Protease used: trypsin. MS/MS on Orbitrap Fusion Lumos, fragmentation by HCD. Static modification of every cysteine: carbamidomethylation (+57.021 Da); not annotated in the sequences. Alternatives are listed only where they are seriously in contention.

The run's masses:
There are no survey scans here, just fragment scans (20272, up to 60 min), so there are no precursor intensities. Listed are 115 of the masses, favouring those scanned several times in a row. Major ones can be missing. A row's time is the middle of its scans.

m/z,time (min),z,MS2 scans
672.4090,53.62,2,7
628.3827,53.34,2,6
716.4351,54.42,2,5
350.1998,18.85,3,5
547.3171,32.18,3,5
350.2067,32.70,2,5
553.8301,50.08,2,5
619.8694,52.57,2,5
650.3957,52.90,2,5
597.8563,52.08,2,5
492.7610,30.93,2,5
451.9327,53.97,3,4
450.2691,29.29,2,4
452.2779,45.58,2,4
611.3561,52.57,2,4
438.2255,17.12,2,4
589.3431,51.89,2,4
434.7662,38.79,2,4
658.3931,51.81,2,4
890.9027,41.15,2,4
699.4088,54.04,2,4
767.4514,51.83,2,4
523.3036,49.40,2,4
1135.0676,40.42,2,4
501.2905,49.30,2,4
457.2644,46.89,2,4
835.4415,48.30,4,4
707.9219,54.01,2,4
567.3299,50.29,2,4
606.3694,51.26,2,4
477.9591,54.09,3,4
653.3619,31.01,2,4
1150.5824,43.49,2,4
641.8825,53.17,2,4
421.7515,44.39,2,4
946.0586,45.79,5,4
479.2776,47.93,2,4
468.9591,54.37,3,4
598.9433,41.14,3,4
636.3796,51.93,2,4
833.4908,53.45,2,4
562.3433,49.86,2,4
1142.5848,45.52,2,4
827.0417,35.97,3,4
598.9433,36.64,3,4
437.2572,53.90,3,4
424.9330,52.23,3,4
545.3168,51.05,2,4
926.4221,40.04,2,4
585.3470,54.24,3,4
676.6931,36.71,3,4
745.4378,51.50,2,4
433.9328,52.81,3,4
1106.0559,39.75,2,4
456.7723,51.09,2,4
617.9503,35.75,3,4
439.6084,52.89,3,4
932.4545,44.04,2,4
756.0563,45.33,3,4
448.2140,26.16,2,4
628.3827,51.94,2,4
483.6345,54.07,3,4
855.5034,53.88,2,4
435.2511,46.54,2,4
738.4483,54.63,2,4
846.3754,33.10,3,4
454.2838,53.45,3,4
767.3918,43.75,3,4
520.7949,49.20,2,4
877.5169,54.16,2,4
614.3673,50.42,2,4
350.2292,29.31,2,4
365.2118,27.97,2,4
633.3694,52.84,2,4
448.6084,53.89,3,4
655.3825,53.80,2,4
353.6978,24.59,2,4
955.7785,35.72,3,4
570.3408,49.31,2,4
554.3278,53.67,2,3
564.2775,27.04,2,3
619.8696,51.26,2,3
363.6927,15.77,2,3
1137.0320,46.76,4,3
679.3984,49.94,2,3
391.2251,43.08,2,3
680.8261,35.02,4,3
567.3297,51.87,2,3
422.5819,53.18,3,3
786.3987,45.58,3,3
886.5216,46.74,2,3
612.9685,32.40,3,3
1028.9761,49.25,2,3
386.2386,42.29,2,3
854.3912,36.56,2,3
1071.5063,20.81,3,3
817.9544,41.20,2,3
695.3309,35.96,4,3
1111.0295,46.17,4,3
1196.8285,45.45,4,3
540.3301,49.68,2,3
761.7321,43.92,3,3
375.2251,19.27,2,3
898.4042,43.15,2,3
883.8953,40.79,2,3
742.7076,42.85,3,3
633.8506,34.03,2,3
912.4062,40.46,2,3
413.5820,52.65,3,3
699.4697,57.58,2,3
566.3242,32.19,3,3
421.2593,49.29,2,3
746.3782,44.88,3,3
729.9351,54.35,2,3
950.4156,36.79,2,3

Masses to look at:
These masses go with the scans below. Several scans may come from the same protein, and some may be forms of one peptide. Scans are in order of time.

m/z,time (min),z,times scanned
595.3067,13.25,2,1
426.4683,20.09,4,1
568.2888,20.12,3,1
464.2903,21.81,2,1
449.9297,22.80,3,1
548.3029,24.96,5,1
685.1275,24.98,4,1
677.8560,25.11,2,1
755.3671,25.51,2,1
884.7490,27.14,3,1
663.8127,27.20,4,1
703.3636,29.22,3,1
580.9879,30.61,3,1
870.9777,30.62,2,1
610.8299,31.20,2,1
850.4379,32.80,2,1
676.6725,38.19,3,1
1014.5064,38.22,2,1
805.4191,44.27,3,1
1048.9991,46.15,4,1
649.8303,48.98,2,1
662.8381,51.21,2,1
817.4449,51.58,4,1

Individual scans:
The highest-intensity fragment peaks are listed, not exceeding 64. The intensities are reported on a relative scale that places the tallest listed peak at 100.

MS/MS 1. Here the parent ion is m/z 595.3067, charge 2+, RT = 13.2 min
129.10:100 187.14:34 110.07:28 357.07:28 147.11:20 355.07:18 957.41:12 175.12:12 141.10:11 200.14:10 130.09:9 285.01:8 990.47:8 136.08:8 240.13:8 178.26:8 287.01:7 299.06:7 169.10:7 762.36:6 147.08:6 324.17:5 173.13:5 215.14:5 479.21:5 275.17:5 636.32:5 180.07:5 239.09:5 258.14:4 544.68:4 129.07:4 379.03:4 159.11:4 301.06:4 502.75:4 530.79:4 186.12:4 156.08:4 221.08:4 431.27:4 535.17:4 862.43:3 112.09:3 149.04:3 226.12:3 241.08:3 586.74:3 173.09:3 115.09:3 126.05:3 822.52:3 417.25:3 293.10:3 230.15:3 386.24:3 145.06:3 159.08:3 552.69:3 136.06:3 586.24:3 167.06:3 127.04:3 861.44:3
Explained peaks: 129.10 is y1-18; 147.11 is y1; 200.14 is b2; 130.09 is y1-17; 990.47 is y9; 762.36 is y7; 275.17 is y2; 258.14 is y2-17; 417.25 is y4
Best candidate: AKEVTEDAAQK - highly likely

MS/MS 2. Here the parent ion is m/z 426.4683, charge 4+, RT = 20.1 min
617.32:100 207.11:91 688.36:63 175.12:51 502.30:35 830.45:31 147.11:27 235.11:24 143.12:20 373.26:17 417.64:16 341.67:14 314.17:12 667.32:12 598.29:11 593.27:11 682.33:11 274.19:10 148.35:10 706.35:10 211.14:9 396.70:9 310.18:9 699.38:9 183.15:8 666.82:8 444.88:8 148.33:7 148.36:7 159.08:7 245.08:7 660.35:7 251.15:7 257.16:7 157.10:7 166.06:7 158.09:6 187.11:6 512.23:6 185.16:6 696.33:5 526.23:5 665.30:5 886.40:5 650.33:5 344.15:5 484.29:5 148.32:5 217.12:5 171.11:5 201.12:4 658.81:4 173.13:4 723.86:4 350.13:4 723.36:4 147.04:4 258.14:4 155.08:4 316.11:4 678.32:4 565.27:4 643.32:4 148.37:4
Explained peaks: 147.11 is y1; 667.32 is y11^2+ isotope; 598.29 is y10^2+; 310.18 is y2; 666.82 is y11^2+; 444.88 is y11^3+; 159.08 is b2; 723.86 is y12^2+ isotope; 723.36 is y12^2+; 258.14 is b3
Best candidate: TGVIHSGRDDLNQYK - highly likely

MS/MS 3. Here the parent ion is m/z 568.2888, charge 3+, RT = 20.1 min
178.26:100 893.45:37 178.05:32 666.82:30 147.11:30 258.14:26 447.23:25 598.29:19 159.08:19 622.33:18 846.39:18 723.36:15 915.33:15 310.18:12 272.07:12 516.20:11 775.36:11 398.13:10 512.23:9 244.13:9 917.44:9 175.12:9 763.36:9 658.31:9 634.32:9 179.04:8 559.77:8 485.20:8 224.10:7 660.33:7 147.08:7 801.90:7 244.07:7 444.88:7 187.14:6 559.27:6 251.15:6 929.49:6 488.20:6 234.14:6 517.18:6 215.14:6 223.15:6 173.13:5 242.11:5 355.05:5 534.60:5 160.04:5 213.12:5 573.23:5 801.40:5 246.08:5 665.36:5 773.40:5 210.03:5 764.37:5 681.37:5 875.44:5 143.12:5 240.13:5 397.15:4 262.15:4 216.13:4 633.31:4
The same neutral mass as scan 2, in a different charge state and at about the same time. Recurring here: scan 2's b2, b3, y1, y2, y10^2+, y11^2+ and y12^2+.
Explained peaks: 666.82 is y11^2+; 147.11 is y1; 258.14 is b3; 598.29 is y10^2+; 159.08 is b2; 723.36 is y12^2+; 310.18 is y2; 763.36 is y6-17; 658.31 is y11-17^2+; 147.08 is y2-17^2+; 801.90 is y14^2+ isotope; 534.60 is y14^3+; 801.40 is y14^2+; 665.36 is y5; 240.13 is b3-18; 633.31 is b12^2+
Best candidate: TGVIHSGRDDLNQYK - almost certain

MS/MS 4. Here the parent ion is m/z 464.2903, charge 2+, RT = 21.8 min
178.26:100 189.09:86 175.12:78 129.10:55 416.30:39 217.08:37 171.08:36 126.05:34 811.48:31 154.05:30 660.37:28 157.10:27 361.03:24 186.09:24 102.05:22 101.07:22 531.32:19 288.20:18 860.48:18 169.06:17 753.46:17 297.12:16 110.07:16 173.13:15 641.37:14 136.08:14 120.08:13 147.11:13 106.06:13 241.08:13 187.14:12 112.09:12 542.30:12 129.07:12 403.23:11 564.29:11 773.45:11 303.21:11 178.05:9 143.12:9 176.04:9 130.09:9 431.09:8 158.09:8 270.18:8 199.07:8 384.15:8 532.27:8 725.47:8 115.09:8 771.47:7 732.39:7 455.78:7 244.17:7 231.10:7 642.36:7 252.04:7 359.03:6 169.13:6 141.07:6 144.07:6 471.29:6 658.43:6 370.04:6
Explained peaks: 175.12 is y1; 129.10 is a2; 811.48 is y7-17; 157.10 is b2; 102.05 is Imm-E; 753.46 is b7; 641.37 is y5-17; 112.09 is Imm-R-17; 542.30 is y4-17; 403.23 is y3; 158.09 is y1-17; 270.18 is b3; 725.47 is a7; 455.78 is precursor-17^2+
Best candidate: VGLVRVER - highly likely

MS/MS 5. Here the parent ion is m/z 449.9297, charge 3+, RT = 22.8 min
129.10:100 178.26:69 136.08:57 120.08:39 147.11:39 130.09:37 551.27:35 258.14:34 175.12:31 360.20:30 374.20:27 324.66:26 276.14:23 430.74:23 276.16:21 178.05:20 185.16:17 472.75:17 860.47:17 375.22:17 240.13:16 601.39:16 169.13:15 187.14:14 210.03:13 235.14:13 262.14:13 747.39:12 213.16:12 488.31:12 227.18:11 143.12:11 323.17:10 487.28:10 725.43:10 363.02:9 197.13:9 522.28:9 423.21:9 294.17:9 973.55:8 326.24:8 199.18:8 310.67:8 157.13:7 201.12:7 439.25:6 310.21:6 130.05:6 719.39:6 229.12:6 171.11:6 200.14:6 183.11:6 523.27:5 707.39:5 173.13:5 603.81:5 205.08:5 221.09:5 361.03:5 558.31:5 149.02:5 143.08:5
Explained peaks: 129.10 is y1-18; 147.11 is y1; 130.09 is y1-17; 551.27 is b4; 258.14 is y2-18; 374.20 is b6^2+; 324.66 is b5^2+; 276.14 is b4^2+; 430.74 is b7^2+; 276.16 is y2; 860.47 is b7; 375.22 is y3; 601.39 is y5; 747.39 is b6; 488.31 is y4; 487.28 is b8^2+; 423.21 is b3; 294.17 is b2; 973.55 is b8; 326.24 is internal-VIL; 310.21 is internal-PVI; 719.39 is a6; 523.27 is a4
Best candidate: HREQPVILVEK - almost certain

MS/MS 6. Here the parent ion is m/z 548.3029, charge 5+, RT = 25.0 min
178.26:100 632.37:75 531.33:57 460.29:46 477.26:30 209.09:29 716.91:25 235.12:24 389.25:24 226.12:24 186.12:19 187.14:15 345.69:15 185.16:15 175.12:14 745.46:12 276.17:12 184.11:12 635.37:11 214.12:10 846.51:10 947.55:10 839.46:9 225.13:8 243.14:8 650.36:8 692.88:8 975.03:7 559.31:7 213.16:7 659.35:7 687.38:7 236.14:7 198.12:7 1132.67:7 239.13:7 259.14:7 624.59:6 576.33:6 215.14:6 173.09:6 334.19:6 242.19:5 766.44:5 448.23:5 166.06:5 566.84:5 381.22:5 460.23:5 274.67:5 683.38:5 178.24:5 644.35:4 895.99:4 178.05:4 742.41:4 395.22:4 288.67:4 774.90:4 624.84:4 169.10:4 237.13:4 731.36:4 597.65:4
Explained peaks: 632.37 is y6; 531.33 is y5; 460.29 is y4; 477.26 is b4; 235.12 is internal-PH; 389.25 is y3; 226.12 is b2-17; 186.12 is y3-18^2+; 187.14 is internal-TI-28; 345.69 is b6^2+; 175.12 is y1; 745.46 is y7; 276.17 is y2; 635.37 is y12^2+; 214.12 is internal-VN; 846.51 is y8; 947.55 is y9; 839.46 is y16^2+; 225.13 is b2-18; 243.14 is b2; 650.36 is y19^3+; 692.88 is y13^2+; 975.03 is y19^2+; 559.31 is b11^2+; 1132.67 is y11; 239.13 is b4^2+; 259.14 is y2-17; 576.33 is b5; 215.14 is internal-TI; 173.09 is internal-TA; 334.19 is internal-PHV; 448.23 is internal-PHVN; 566.84 is y11^2+; 460.23 is b4-17; 683.38 is y20^3+; 742.41 is y14^2+; 395.22 is b7^2+; 288.67 is b5^2+; 237.13 is internal-HV; 597.65 is b17^3+
Best candidate: NKPHVNVGTIGHVDHGKTTLTAALTR - almost certain

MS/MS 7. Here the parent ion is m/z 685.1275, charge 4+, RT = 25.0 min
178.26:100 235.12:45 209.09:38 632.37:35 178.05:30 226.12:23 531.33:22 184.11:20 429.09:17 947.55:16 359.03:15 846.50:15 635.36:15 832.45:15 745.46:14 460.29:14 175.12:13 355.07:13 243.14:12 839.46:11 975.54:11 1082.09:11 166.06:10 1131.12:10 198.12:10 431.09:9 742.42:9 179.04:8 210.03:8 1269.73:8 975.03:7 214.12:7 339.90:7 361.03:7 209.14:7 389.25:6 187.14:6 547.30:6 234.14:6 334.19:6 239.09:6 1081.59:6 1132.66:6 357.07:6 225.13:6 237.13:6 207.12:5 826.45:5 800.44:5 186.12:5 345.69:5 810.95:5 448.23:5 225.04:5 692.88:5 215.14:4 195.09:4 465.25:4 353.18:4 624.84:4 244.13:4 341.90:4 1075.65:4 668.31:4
Same neutral mass as scan 6, at another charge and at about the same time. The peaks in common include that scan's y7, y8, y9, y12^2+, y13^2+, y14^2+, y16^2+ and y19^2+.
Explained peaks: 632.37 is y6; 226.12 is b2-17; 531.33 is y5; 947.55 is y9; 846.50 is y8; 635.36 is y12^2+; 832.45 is y24^3+; 745.46 is y7; 460.29 is y4; 175.12 is y1; 243.14 is b2; 839.46 is y16^2+; 975.54 is y19^2+ isotope; 1082.09 is y21^2+ isotope; 1131.12 is y22^2+; 742.42 is y14^2+; 1269.73 is y12; 975.03 is y19^2+; 389.25 is y3; 547.30 is internal-PHVNV; 334.19 is internal-PHV; 1081.59 is y21^2+; 225.13 is b2-18; 186.12 is y3-18^2+; 345.69 is b6^2+; 810.95 is y15^2+; 448.23 is internal-PHVN; 692.88 is y13^2+; 465.25 is b9-18^2+; 244.13 is internal-TAA; 1075.65 is y10
Best candidate: NKPHVNVGTIGHVDHGKTTLTAALTR - almost certain

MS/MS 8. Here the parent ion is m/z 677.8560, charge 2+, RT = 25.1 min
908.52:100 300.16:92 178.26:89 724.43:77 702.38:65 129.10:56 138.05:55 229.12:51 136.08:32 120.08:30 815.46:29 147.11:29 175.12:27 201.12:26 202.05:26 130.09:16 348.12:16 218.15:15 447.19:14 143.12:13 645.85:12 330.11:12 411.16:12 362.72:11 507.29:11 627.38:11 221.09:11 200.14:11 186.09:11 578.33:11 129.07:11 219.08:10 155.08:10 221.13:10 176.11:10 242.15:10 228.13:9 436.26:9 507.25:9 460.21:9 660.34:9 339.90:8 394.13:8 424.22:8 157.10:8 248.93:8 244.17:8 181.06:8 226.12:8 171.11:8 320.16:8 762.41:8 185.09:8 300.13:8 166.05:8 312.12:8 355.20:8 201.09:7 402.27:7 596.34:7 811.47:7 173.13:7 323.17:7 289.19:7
Explained peaks: 908.52 is y9; 300.16 is b3; 724.43 is y7; 129.10 is y1-18; 229.12 is b2; 147.11 is y1; 201.12 is a2; 130.09 is y1-17; 348.12 is internal-EAM[Oxidation]; 218.15 is y2; 447.19 is b4; 645.85 is precursor-64^2+; 330.11 is internal-EAM[Oxidation]-18; 362.72 is y7^2+; 507.29 is internal-PPQLA; 627.38 is y6; 200.14 is y2-18; 578.33 is internal-PPQLAA; 436.26 is internal-PPQL; 507.25 is internal-PSPPQ; 402.27 is y4; 811.47 is y8; 323.17 is internal-PPQ; 289.19 is y3
Best candidate: VEAM[Oxidation]PSPPQLAAK - almost certain

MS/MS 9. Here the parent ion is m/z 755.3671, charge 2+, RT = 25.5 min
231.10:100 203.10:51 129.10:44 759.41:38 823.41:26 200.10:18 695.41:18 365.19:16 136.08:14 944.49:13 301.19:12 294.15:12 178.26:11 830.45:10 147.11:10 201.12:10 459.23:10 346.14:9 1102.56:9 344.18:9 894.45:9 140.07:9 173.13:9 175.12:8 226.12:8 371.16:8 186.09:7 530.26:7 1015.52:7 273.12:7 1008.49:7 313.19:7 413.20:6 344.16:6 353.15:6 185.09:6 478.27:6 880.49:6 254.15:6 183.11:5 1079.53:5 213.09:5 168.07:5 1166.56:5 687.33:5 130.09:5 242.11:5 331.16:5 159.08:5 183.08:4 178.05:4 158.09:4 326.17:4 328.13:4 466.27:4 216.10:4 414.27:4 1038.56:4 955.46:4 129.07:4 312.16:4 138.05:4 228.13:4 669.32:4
Explained peaks: 231.10 is b2; 203.10 is a2; 129.10 is y1-18; 759.41 is y7-64; 823.41 is y7; 365.19 is y3; 944.49 is y9-64; 301.19 is y3-64; 294.15 is y2; 830.45 is y8-64; 147.11 is y1; 201.12 is internal-LS; 459.23 is internal-PTM[Oxidation]I; 346.14 is internal-PTM[Oxidation]; 1102.56 is y11-64; 344.18 is b3; 894.45 is y8; 173.13 is internal-LS-28; 186.09 is internal-AN; 530.26 is internal-PTM[Oxidation]IA; 1015.52 is y10-64; 273.12 is internal-SAN; 1008.49 is y9; 413.20 is b4-18; 344.16 is internal-SANA; 478.27 is y4; 183.11 is internal-LS-18; 1079.53 is y10; 213.09 is b2-18; 1166.56 is y11; 687.33 is b7; 130.09 is y1-17; 159.08 is internal-SA; 158.09 is internal-AN-28; 326.17 is b3-18; 328.13 is internal-PTM[Oxidation]-18; 414.27 is y4-64; 669.32 is b7-18
Best candidate: TELSANAPTM[Oxidation]IAM[Oxidation]K - almost certain

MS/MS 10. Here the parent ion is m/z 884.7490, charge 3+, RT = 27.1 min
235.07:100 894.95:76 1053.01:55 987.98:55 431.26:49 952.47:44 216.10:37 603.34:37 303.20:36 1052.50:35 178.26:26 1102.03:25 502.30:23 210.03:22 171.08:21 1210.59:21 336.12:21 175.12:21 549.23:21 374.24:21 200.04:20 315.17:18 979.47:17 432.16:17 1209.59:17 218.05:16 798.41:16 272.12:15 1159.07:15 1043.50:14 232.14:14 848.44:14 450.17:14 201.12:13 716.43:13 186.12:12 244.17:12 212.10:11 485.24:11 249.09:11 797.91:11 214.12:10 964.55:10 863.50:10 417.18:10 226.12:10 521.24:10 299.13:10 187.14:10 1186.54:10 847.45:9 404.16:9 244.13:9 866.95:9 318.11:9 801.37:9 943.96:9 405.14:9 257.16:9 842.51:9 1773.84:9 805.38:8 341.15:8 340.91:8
Explained peaks: 235.07 is b2; 894.95 is y18^2+; 1053.01 is y21^2+ isotope; 987.98 is y20^2+; 431.26 is y5; 952.47 is y19^2+; 216.10 is internal-TN; 603.34 is y7; 303.20 is y3; 1052.50 is y21^2+; 1102.03 is y22^2+; 502.30 is y6; 171.08 is b2-64; 336.12 is b3; 549.23 is b5; 374.24 is y4; 315.17 is internal-TNV; 979.47 is y20-17^2+; 432.16 is b4-18; 1209.59 is y24^2+; 798.41 is y16^2+ isotope; 272.12 is b3-64; 1159.07 is y23^2+; 1043.50 is y21-18^2+; 450.17 is b4; 716.43 is y8; 186.12 is internal-NV-28; 485.24 is b5-64; 249.09 is internal-M[Oxidation]T; 797.91 is y16^2+; 214.12 is internal-NV; 964.55 is y10; 863.50 is y9; 521.24 is a5; 318.11 is b3-18; 943.96 is y19-17^2+
Best candidate: SM[Oxidation]TNVEADGHSGRDQSTFLTAGAGVK - almost certain

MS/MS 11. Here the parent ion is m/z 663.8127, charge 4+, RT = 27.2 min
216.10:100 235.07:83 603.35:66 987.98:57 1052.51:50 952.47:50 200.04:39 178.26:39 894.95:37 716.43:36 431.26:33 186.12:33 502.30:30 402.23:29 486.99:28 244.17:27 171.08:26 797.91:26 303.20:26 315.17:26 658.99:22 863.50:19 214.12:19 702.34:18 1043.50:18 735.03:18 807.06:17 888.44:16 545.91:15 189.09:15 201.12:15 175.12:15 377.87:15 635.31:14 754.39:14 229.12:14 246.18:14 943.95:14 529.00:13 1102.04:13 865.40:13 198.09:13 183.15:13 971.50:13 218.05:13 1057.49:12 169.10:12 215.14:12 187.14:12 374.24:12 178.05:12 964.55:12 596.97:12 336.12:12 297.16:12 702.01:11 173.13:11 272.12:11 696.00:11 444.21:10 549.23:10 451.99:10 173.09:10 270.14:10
The same neutral mass as scan 10, at another charge and at about the same time. The peaks in common include that scan's y9, y10, y16^2+, y18^2+, y19^2+, y20^2+, y21^2+ and y22^2+.
Explained peaks: 216.10 is internal-TN; 235.07 is b2; 603.35 is y7; 987.98 is y20^2+; 1052.51 is y21^2+; 952.47 is y19^2+; 894.95 is y18^2+; 716.43 is y8; 431.26 is y5; 186.12 is internal-NV-28; 502.30 is y6; 171.08 is b2-64; 797.91 is y16^2+; 303.20 is y3; 315.17 is internal-TNV; 658.99 is y20^3+; 863.50 is y9; 214.12 is internal-NV; 702.34 is y21^3+ isotope; 1043.50 is y21-18^2+; 735.03 is y22^3+; 189.09 is internal-ST; 201.12 is internal-VE-28; 635.31 is y19^3+; 754.39 is y15^2+; 229.12 is internal-VE; 246.18 is y2; 943.95 is y19-17^2+; 1102.04 is y22^2+; 198.09 is internal-TN-18; 215.14 is internal-LT; 187.14 is internal-LT-28; 374.24 is y4; 964.55 is y10; 596.97 is y18^3+; 336.12 is b3; 297.16 is internal-TNV-18; 702.01 is y21^3+; 272.12 is b3-64; 444.21 is internal-TNVE; 549.23 is b5; 173.09 is internal-TA
Best candidate: SM[Oxidation]TNVEADGHSGRDQSTFLTAGAGVK - almost certain

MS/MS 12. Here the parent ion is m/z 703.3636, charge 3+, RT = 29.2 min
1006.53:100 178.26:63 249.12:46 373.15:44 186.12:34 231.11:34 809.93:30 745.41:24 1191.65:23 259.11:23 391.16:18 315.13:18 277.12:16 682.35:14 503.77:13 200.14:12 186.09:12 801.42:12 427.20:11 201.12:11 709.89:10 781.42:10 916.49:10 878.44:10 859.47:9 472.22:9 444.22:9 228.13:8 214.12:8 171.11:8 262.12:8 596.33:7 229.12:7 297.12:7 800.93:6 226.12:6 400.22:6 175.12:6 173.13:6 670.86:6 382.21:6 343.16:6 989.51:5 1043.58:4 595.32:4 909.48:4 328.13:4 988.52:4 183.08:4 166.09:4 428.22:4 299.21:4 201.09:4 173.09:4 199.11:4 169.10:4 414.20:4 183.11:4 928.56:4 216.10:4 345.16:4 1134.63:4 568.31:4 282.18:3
Explained peaks: 1006.53 is y8; 249.12 is a2; 373.15 is b3-18; 186.12 is internal-GK; 809.93 is y14^2+; 745.41 is y13^2+; 1191.65 is y10; 259.11 is b2-18; 391.16 is b3; 315.13 is internal-EAN; 277.12 is b2; 682.35 is y5; 503.77 is y8^2+; 200.14 is internal-NI-28; 186.09 is internal-AN; 801.42 is y14-17^2+; 201.12 is internal-VE-28; 709.89 is y12^2+; 781.42 is y6; 916.49 is y16^2+; 859.47 is y15^2+; 472.22 is b4-18; 228.13 is internal-NI; 214.12 is internal-NV; 171.11 is internal-IG; 262.12 is internal-FN; 596.33 is y10^2+; 229.12 is internal-VE; 297.12 is internal-EAN-18; 800.93 is y14-18^2+; 226.12 is internal-PQ; 382.21 is y6-18^2+; 343.16 is internal-NVE; 989.51 is y8-17; 595.32 is y4; 909.48 is y7; 988.52 is y8-18; 183.08 is internal-EA-18; 428.22 is internal-EANI; 299.21 is internal-IGK; 201.09 is internal-EA; 173.09 is internal-EA-28; 414.20 is internal-NVEA; 1134.63 is y9
Best candidate: EFNVEANIGKPQVSYREK - almost certain

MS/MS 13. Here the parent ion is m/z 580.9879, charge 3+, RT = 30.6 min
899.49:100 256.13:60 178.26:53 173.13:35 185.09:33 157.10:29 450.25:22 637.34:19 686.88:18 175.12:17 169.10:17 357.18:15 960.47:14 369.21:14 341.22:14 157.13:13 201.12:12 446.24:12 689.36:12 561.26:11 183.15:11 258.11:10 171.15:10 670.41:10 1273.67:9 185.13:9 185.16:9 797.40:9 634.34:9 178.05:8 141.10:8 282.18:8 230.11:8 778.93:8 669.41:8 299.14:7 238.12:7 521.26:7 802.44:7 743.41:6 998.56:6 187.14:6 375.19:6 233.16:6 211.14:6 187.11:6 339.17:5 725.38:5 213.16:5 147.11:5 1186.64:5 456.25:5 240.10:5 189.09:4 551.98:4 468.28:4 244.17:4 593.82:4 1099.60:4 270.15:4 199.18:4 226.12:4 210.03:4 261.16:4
Explained peaks: 899.49 is y8; 256.13 is b3; 173.13 is internal-TV-28; 185.09 is b2; 157.10 is a2; 450.25 is y8^2+; 637.34 is y12^2+; 686.88 is y13^2+; 175.12 is y1; 169.10 is internal-PA; 369.21 is b4; 341.22 is a4; 157.13 is internal-AI-28; 201.12 is internal-TV; 446.24 is y4; 689.36 is y6; 561.26 is y5; 183.15 is internal-PL-28; 258.11 is internal-DAA; 1273.67 is y12; 185.13 is internal-AI; 185.16 is internal-IV-28; 141.10 is internal-PA-28; 282.18 is internal-PAI; 778.93 is y15^2+; 238.12 is b3-18; 802.44 is y7; 743.41 is y14^2+; 998.56 is y9; 375.19 is internal-VSST; 211.14 is internal-PL; 187.11 is internal-VS; 725.38 is b8-18; 213.16 is internal-IV; 1186.64 is y11; 189.09 is internal-ST; 551.98 is y16^3+; 468.28 is b5; 593.82 is y11^2+; 1099.60 is y10
Best candidate: SPAIVSSTVPLKDAAER - almost certain

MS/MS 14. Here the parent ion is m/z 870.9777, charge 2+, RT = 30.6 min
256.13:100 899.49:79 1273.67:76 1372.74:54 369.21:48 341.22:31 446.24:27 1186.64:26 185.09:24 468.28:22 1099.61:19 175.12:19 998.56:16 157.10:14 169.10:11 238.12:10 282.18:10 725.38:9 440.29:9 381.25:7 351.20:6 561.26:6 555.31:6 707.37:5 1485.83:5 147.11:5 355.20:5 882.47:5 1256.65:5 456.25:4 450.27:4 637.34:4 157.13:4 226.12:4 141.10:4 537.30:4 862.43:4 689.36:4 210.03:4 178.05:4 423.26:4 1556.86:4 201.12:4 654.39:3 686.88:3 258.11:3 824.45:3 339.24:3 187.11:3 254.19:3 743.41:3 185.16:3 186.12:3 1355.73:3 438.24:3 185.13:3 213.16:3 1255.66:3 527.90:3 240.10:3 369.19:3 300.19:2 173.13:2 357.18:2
Same neutral mass as scan 13, at another charge and at about the same time. The peaks in common include scan 13's y8, y9, y10, y11, y12, y12^2+, y13^2+ and y14^2+.
Explained peaks: 256.13 is b3; 899.49 is y8; 1273.67 is y12; 1372.74 is y13; 369.21 is b4; 341.22 is a4; 446.24 is y4; 1186.64 is y11; 185.09 is b2; 468.28 is b5; 1099.61 is y10; 175.12 is y1; 998.56 is y9; 157.10 is a2; 169.10 is internal-PA; 238.12 is b3-18; 282.18 is internal-PAI; 725.38 is b8-18; 440.29 is a5; 381.25 is internal-PAIV; 351.20 is b4-18; 561.26 is y5; 555.31 is b6; 1485.83 is y14; 882.47 is y8-17; 1256.65 is y12-17; 450.27 is b5-18; 637.34 is y12^2+; 157.13 is internal-AI-28; 141.10 is internal-PA-28; 537.30 is b6-18; 689.36 is y6; 1556.86 is y15; 201.12 is internal-TV; 686.88 is y13^2+; 258.11 is internal-DAA; 824.45 is b9-18; 339.24 is internal-PLK; 187.11 is internal-VS; 743.41 is y14^2+; 185.16 is internal-IV-28; 185.13 is internal-AI; 213.16 is internal-IV; 1255.66 is y12-18; 300.19 is internal-IVS; 173.13 is internal-TV-28
Best candidate: SPAIVSSTVPLKDAAER - almost certain

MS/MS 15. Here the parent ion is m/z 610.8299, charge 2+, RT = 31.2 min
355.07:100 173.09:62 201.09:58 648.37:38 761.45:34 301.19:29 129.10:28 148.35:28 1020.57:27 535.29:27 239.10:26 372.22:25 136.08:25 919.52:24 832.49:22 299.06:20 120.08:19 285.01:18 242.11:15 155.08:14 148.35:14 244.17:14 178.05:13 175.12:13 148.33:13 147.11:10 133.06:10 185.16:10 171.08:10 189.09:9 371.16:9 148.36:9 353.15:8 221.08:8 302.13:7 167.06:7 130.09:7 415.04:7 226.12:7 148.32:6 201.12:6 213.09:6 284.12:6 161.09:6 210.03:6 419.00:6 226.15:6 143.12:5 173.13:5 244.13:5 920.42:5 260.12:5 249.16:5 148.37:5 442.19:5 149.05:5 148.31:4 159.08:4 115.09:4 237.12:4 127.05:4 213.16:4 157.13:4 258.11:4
Explained peaks: 173.09 is a2; 201.09 is b2; 648.37 is y6; 761.45 is y7; 301.19 is y3; 129.10 is y1-18; 1020.57 is y10; 535.29 is y5; 372.22 is y4; 136.08 is Imm-Y; 919.52 is y9; 832.49 is y8; 242.11 is internal-TSA-18; 155.08 is internal-GP; 244.17 is y2; 147.11 is y1; 171.08 is internal-TS-18; 189.09 is internal-TS; 371.16 is b4-18; 302.13 is b3; 130.09 is y1-17; 226.12 is internal-AGP; 284.12 is b3-18; 161.09 is internal-TS-28; 226.15 is y2-18; 260.12 is internal-TSA; 442.19 is b5-18; 159.08 is internal-SA
Best candidate: AETSAILYAGPK - almost certain

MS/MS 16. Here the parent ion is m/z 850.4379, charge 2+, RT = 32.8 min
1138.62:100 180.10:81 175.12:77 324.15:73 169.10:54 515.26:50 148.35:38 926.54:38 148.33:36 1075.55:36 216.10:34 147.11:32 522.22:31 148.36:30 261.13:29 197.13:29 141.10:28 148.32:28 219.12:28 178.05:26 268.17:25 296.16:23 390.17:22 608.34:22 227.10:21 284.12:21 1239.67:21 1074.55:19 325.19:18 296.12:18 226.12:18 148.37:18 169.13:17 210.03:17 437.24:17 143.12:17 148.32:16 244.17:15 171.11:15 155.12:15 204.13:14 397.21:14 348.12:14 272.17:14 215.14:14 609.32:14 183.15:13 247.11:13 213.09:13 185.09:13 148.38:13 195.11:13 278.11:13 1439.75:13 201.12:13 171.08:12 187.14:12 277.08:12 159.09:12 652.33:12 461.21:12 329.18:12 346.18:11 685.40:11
Explained peaks: 1138.62 is y11; 175.12 is y1; 926.54 is y9; 261.13 is b2; 197.13 is b2-64; 390.17 is b3; 284.12 is internal-PDA; 1239.67 is y12; 397.21 is b4-64; 348.12 is internal-M[Oxidation]EA; 272.17 is y2; 1439.75 is y14; 461.21 is b4; 685.40 is y6
Best candidate: LM[Oxidation]EATPDAGIIQTAPR - almost certain

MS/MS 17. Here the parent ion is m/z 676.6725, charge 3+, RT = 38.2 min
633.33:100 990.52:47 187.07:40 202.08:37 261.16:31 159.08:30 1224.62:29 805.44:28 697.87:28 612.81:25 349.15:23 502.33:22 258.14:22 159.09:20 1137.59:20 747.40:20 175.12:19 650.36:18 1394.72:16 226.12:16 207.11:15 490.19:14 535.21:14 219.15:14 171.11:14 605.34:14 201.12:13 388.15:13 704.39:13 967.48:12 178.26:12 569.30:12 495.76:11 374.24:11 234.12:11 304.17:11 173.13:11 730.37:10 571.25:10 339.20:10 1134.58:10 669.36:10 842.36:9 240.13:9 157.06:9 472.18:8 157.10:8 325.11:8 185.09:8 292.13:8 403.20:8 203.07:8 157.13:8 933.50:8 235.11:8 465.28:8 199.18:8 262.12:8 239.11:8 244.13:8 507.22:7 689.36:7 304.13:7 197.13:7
Explained peaks: 990.52 is y9; 187.07 is b2; 202.08 is internal-SN; 261.16 is y2; 159.08 is a2; 1224.62 is y11; 805.44 is y7; 697.87 is y13^2+; 612.81 is y11^2+; 349.15 is internal-SNF; 502.33 is y4; 258.14 is internal-GLS; 1137.59 is y10; 747.40 is y14^2+; 1394.72 is y13; 207.11 is internal-SF-28; 535.21 is b5; 171.11 is internal-GL; 201.12 is internal-LS; 388.15 is b4; 704.39 is y6; 569.30 is y10^2+; 495.76 is y9^2+; 374.24 is y3; 234.12 is internal-NF-28; 304.17 is internal-FVG; 173.13 is internal-LS-28; 669.36 is y12^2+; 240.13 is internal-GLS-18; 157.10 is internal-VG; 292.13 is internal-SFG; 203.07 is internal-DS; 933.50 is y8; 235.11 is internal-SF; 262.12 is internal-NF; 244.13 is y2-17; 507.22 is a5
Best candidate: ADSNFVGLSFGQTSDKINK - almost certain

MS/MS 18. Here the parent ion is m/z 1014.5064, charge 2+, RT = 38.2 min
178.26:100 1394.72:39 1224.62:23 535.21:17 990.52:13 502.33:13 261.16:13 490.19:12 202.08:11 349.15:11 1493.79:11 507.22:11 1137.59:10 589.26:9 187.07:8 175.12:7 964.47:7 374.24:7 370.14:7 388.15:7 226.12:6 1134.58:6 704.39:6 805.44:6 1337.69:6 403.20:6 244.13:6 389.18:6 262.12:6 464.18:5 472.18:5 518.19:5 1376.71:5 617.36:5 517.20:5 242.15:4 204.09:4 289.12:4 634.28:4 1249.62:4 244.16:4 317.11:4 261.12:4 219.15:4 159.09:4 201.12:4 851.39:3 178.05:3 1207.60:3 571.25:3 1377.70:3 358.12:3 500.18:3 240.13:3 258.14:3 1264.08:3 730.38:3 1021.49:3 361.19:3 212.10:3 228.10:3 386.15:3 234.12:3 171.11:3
Same neutral mass as scan 17, at another charge and at about the same time. Recurring here: scan 17's y3, y4, y6, y7, y9, y10, y11 and y13.
Explained peaks: 1394.72 is y13; 1224.62 is y11; 535.21 is b5; 990.52 is y9; 502.33 is y4; 261.16 is y2; 202.08 is internal-SN; 349.15 is internal-SNF; 1493.79 is y14; 507.22 is a5; 1137.59 is y10; 187.07 is b2; 374.24 is y3; 370.14 is b4-18; 388.15 is b4; 704.39 is y6; 805.44 is y7; 1337.69 is y12; 244.13 is y2-17; 262.12 is internal-NF; 464.18 is internal-DSNF; 518.19 is b5-17; 1376.71 is y13-18; 617.36 is y5; 517.20 is b5-18; 634.28 is b6; 317.11 is internal-DSN; 201.12 is internal-LS; 1207.60 is y11-17; 1377.70 is y13-17; 240.13 is internal-GLS-18; 258.14 is internal-GLS; 361.19 is internal-NFV; 234.12 is internal-NF-28; 171.11 is internal-GL
Best candidate: ADSNFVGLSFGQTSDKINK - almost certain

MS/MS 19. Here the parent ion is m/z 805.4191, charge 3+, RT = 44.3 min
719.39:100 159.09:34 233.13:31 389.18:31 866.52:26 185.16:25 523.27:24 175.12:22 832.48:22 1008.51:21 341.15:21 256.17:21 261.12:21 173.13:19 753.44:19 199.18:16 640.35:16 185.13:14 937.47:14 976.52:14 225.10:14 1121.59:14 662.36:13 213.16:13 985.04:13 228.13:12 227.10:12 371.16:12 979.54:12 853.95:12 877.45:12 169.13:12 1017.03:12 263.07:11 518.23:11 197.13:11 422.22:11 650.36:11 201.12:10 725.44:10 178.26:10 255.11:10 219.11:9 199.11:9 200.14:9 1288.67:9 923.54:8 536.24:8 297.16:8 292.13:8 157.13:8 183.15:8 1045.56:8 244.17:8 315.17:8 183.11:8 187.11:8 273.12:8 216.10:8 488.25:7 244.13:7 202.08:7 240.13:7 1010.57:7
Explained peaks: 719.39 is y7; 866.52 is b7; 523.27 is y5; 832.48 is y8; 753.44 is b6; 640.35 is b5; 979.54 is y9; 422.22 is y4; 725.44 is a6; 1288.67 is b11; 923.54 is b8; 1010.57 is b9
Best candidate: LRQQNLLGSYDM[Oxidation]FLPVTSSTK - almost certain

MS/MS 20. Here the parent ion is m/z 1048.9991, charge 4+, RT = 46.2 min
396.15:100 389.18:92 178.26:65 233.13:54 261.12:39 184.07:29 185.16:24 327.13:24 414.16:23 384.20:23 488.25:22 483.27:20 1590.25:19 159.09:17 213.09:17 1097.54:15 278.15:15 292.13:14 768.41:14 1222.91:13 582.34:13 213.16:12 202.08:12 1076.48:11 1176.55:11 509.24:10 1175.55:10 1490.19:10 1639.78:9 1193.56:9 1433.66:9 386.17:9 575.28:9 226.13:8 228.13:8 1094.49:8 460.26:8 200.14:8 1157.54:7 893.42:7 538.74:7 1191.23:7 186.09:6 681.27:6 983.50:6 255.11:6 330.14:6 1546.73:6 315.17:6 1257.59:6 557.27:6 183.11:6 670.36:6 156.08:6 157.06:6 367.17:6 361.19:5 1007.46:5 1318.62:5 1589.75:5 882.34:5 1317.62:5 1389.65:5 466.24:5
Explained peaks: nothing assigned
Best candidate: unidentified

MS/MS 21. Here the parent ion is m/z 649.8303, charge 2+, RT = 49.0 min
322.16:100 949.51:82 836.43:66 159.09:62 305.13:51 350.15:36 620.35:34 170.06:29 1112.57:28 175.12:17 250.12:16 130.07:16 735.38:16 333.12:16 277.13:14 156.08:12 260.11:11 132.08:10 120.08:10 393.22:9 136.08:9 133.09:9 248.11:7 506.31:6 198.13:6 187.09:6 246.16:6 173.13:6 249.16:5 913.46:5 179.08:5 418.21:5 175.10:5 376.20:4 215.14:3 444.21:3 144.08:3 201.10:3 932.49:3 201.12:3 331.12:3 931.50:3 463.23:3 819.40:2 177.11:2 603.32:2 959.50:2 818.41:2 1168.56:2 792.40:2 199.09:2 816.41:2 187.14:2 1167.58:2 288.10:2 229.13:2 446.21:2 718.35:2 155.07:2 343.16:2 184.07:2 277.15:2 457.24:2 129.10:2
Explained peaks: 322.16 is a2; 949.51 is y8; 836.43 is y7; 159.09 is Imm-W; 350.15 is b2; 620.35 is y5; 1112.57 is y9; 175.12 is y1; 735.38 is y6; 120.08 is Imm-F; 393.22 is y3; 136.08 is Imm-Y; 506.31 is y4; 246.16 is y2; 249.16 is internal-YI-28; 376.20 is y3-17; 215.14 is internal-IT; 444.21 is internal-ITDN; 932.49 is y8-17; 331.12 is internal-TDN; 931.50 is y8-18; 463.23 is b3; 819.40 is y7-17; 603.32 is y5-17; 818.41 is y7-18; 187.14 is internal-IT-28; 229.13 is y2-17; 718.35 is y6-17; 343.16 is internal-DNL; 277.15 is internal-YI
Best candidate: WYITDNLFAR - almost certain

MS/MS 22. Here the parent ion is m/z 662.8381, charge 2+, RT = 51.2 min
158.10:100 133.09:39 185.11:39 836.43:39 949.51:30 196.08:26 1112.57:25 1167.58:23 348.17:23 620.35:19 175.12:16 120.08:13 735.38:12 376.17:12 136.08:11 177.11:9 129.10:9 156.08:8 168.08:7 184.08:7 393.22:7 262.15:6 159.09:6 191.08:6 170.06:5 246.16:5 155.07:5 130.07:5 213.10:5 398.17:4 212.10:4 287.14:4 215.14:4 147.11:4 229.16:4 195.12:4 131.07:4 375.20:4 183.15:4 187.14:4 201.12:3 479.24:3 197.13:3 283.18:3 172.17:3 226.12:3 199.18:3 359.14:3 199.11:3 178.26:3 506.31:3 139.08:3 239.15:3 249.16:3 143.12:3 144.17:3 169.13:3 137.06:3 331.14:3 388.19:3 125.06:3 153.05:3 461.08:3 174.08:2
Against scan 21, this peptide measures about 26.02 Da heavier. Recurring here: that scan's y2, y3, y4, y5, y6, y7, y8 and y9. Shifted by that mass: scan 21's b2 to 376.17.
Explained peaks: 185.11 is a1; 836.43 is y7; 949.51 is y8; 1112.57 is y9; 348.17 is a2; 620.35 is y5; 175.12 is y1; 120.08 is Imm-F; 735.38 is y6; 376.17 is b2; 136.08 is Imm-Y; 393.22 is y3; 159.09 is Imm-W; 246.16 is y2; 213.10 is b1; 215.14 is internal-IT; 375.20 is internal-NLF; 187.14 is internal-IT-28; 197.13 is internal-IT-18; 506.31 is y4
Best candidate: [Delta:H(2)C(2)]-WYITDNLFAR - highly likely

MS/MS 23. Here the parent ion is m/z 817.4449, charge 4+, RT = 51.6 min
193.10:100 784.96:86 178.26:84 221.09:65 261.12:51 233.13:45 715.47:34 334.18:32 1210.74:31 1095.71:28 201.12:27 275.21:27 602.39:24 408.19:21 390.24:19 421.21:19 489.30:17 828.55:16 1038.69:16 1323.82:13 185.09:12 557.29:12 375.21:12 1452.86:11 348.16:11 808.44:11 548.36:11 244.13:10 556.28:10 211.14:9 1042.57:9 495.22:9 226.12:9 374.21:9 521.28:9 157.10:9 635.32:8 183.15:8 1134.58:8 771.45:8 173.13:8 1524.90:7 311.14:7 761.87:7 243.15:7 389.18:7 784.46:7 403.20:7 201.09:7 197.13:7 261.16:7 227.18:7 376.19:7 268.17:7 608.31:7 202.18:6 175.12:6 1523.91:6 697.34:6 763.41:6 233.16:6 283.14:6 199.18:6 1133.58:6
Explained peaks: 193.10 is a2; 221.09 is b2; 261.12 is internal-PY; 233.13 is internal-PY-28; 715.47 is y6; 334.18 is b3; 1210.74 is y11; 1095.71 is y10; 201.12 is internal-LS; 275.21 is y2; 602.39 is y5; 408.19 is internal-PYF; 390.24 is y3; 421.21 is b4; 489.30 is y4; 828.55 is y7; 1038.69 is y9; 1323.82 is y12; 185.09 is internal-SP; 1452.86 is y13; 348.16 is internal-SPY; 548.36 is y10^2+; 244.13 is internal-DK; 211.14 is internal-PL; 495.22 is internal-SPYF; 521.28 is internal-PYFI; 157.10 is internal-SP-28; 635.32 is internal-PYFIN; 183.15 is internal-PL-28; 173.13 is internal-LS-28; 1524.90 is y14 isotope; 311.14 is internal-YF; 243.15 is internal-NK; 403.20 is b4-18; 201.09 is internal-AE; 261.16 is internal-FI; 227.18 is internal-LI; 268.17 is internal-GPL; 1523.91 is y14; 763.41 is internal-PYFINK; 233.16 is internal-FI-28; 283.14 is internal-YF-28; 199.18 is internal-LI-28
Best candidate: GYLSPYFINKPDTM[Oxidation]VAELDGPLILLVDKK with an M+1 precursor - highly likely

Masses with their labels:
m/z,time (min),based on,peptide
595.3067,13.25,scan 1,AKEVTEDAAQK
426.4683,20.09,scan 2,TGVIHSGRDDLNQYK
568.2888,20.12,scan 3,TGVIHSGRDDLNQYK
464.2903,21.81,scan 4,VGLVRVER
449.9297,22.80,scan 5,HREQPVILVEK
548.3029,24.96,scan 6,NKPHVNVGTIGHVDHGKTTLTAALTR
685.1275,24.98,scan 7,NKPHVNVGTIGHVDHGKTTLTAALTR
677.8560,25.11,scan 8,VEAM[Oxidation]PSPPQLAAK
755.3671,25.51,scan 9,TELSANAPTM[Oxidation]IAM[Oxidation]K
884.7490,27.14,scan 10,SM[Oxidation]TNVEADGHSGRDQSTFLTAGAGVK
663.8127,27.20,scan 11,SM[Oxidation]TNVEADGHSGRDQSTFLTAGAGVK
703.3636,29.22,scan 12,EFNVEANIGKPQVSYREK
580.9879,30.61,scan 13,SPAIVSSTVPLKDAAER
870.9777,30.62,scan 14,SPAIVSSTVPLKDAAER
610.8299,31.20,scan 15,AETSAILYAGPK
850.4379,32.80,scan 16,LM[Oxidation]EATPDAGIIQTAPR
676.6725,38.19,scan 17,ADSNFVGLSFGQTSDKINK
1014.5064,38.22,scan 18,ADSNFVGLSFGQTSDKINK
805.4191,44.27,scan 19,LRQQNLLGSYDM[Oxidation]FLPVTSSTK
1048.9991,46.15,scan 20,unknown
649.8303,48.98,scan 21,WYITDNLFAR
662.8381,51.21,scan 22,[Delta:H(2)C(2)]-WYITDNLFAR
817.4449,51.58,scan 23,GYLSPYFINKPDTM[Oxidation]VAELDGPLILLVDKK with an M+1 precursor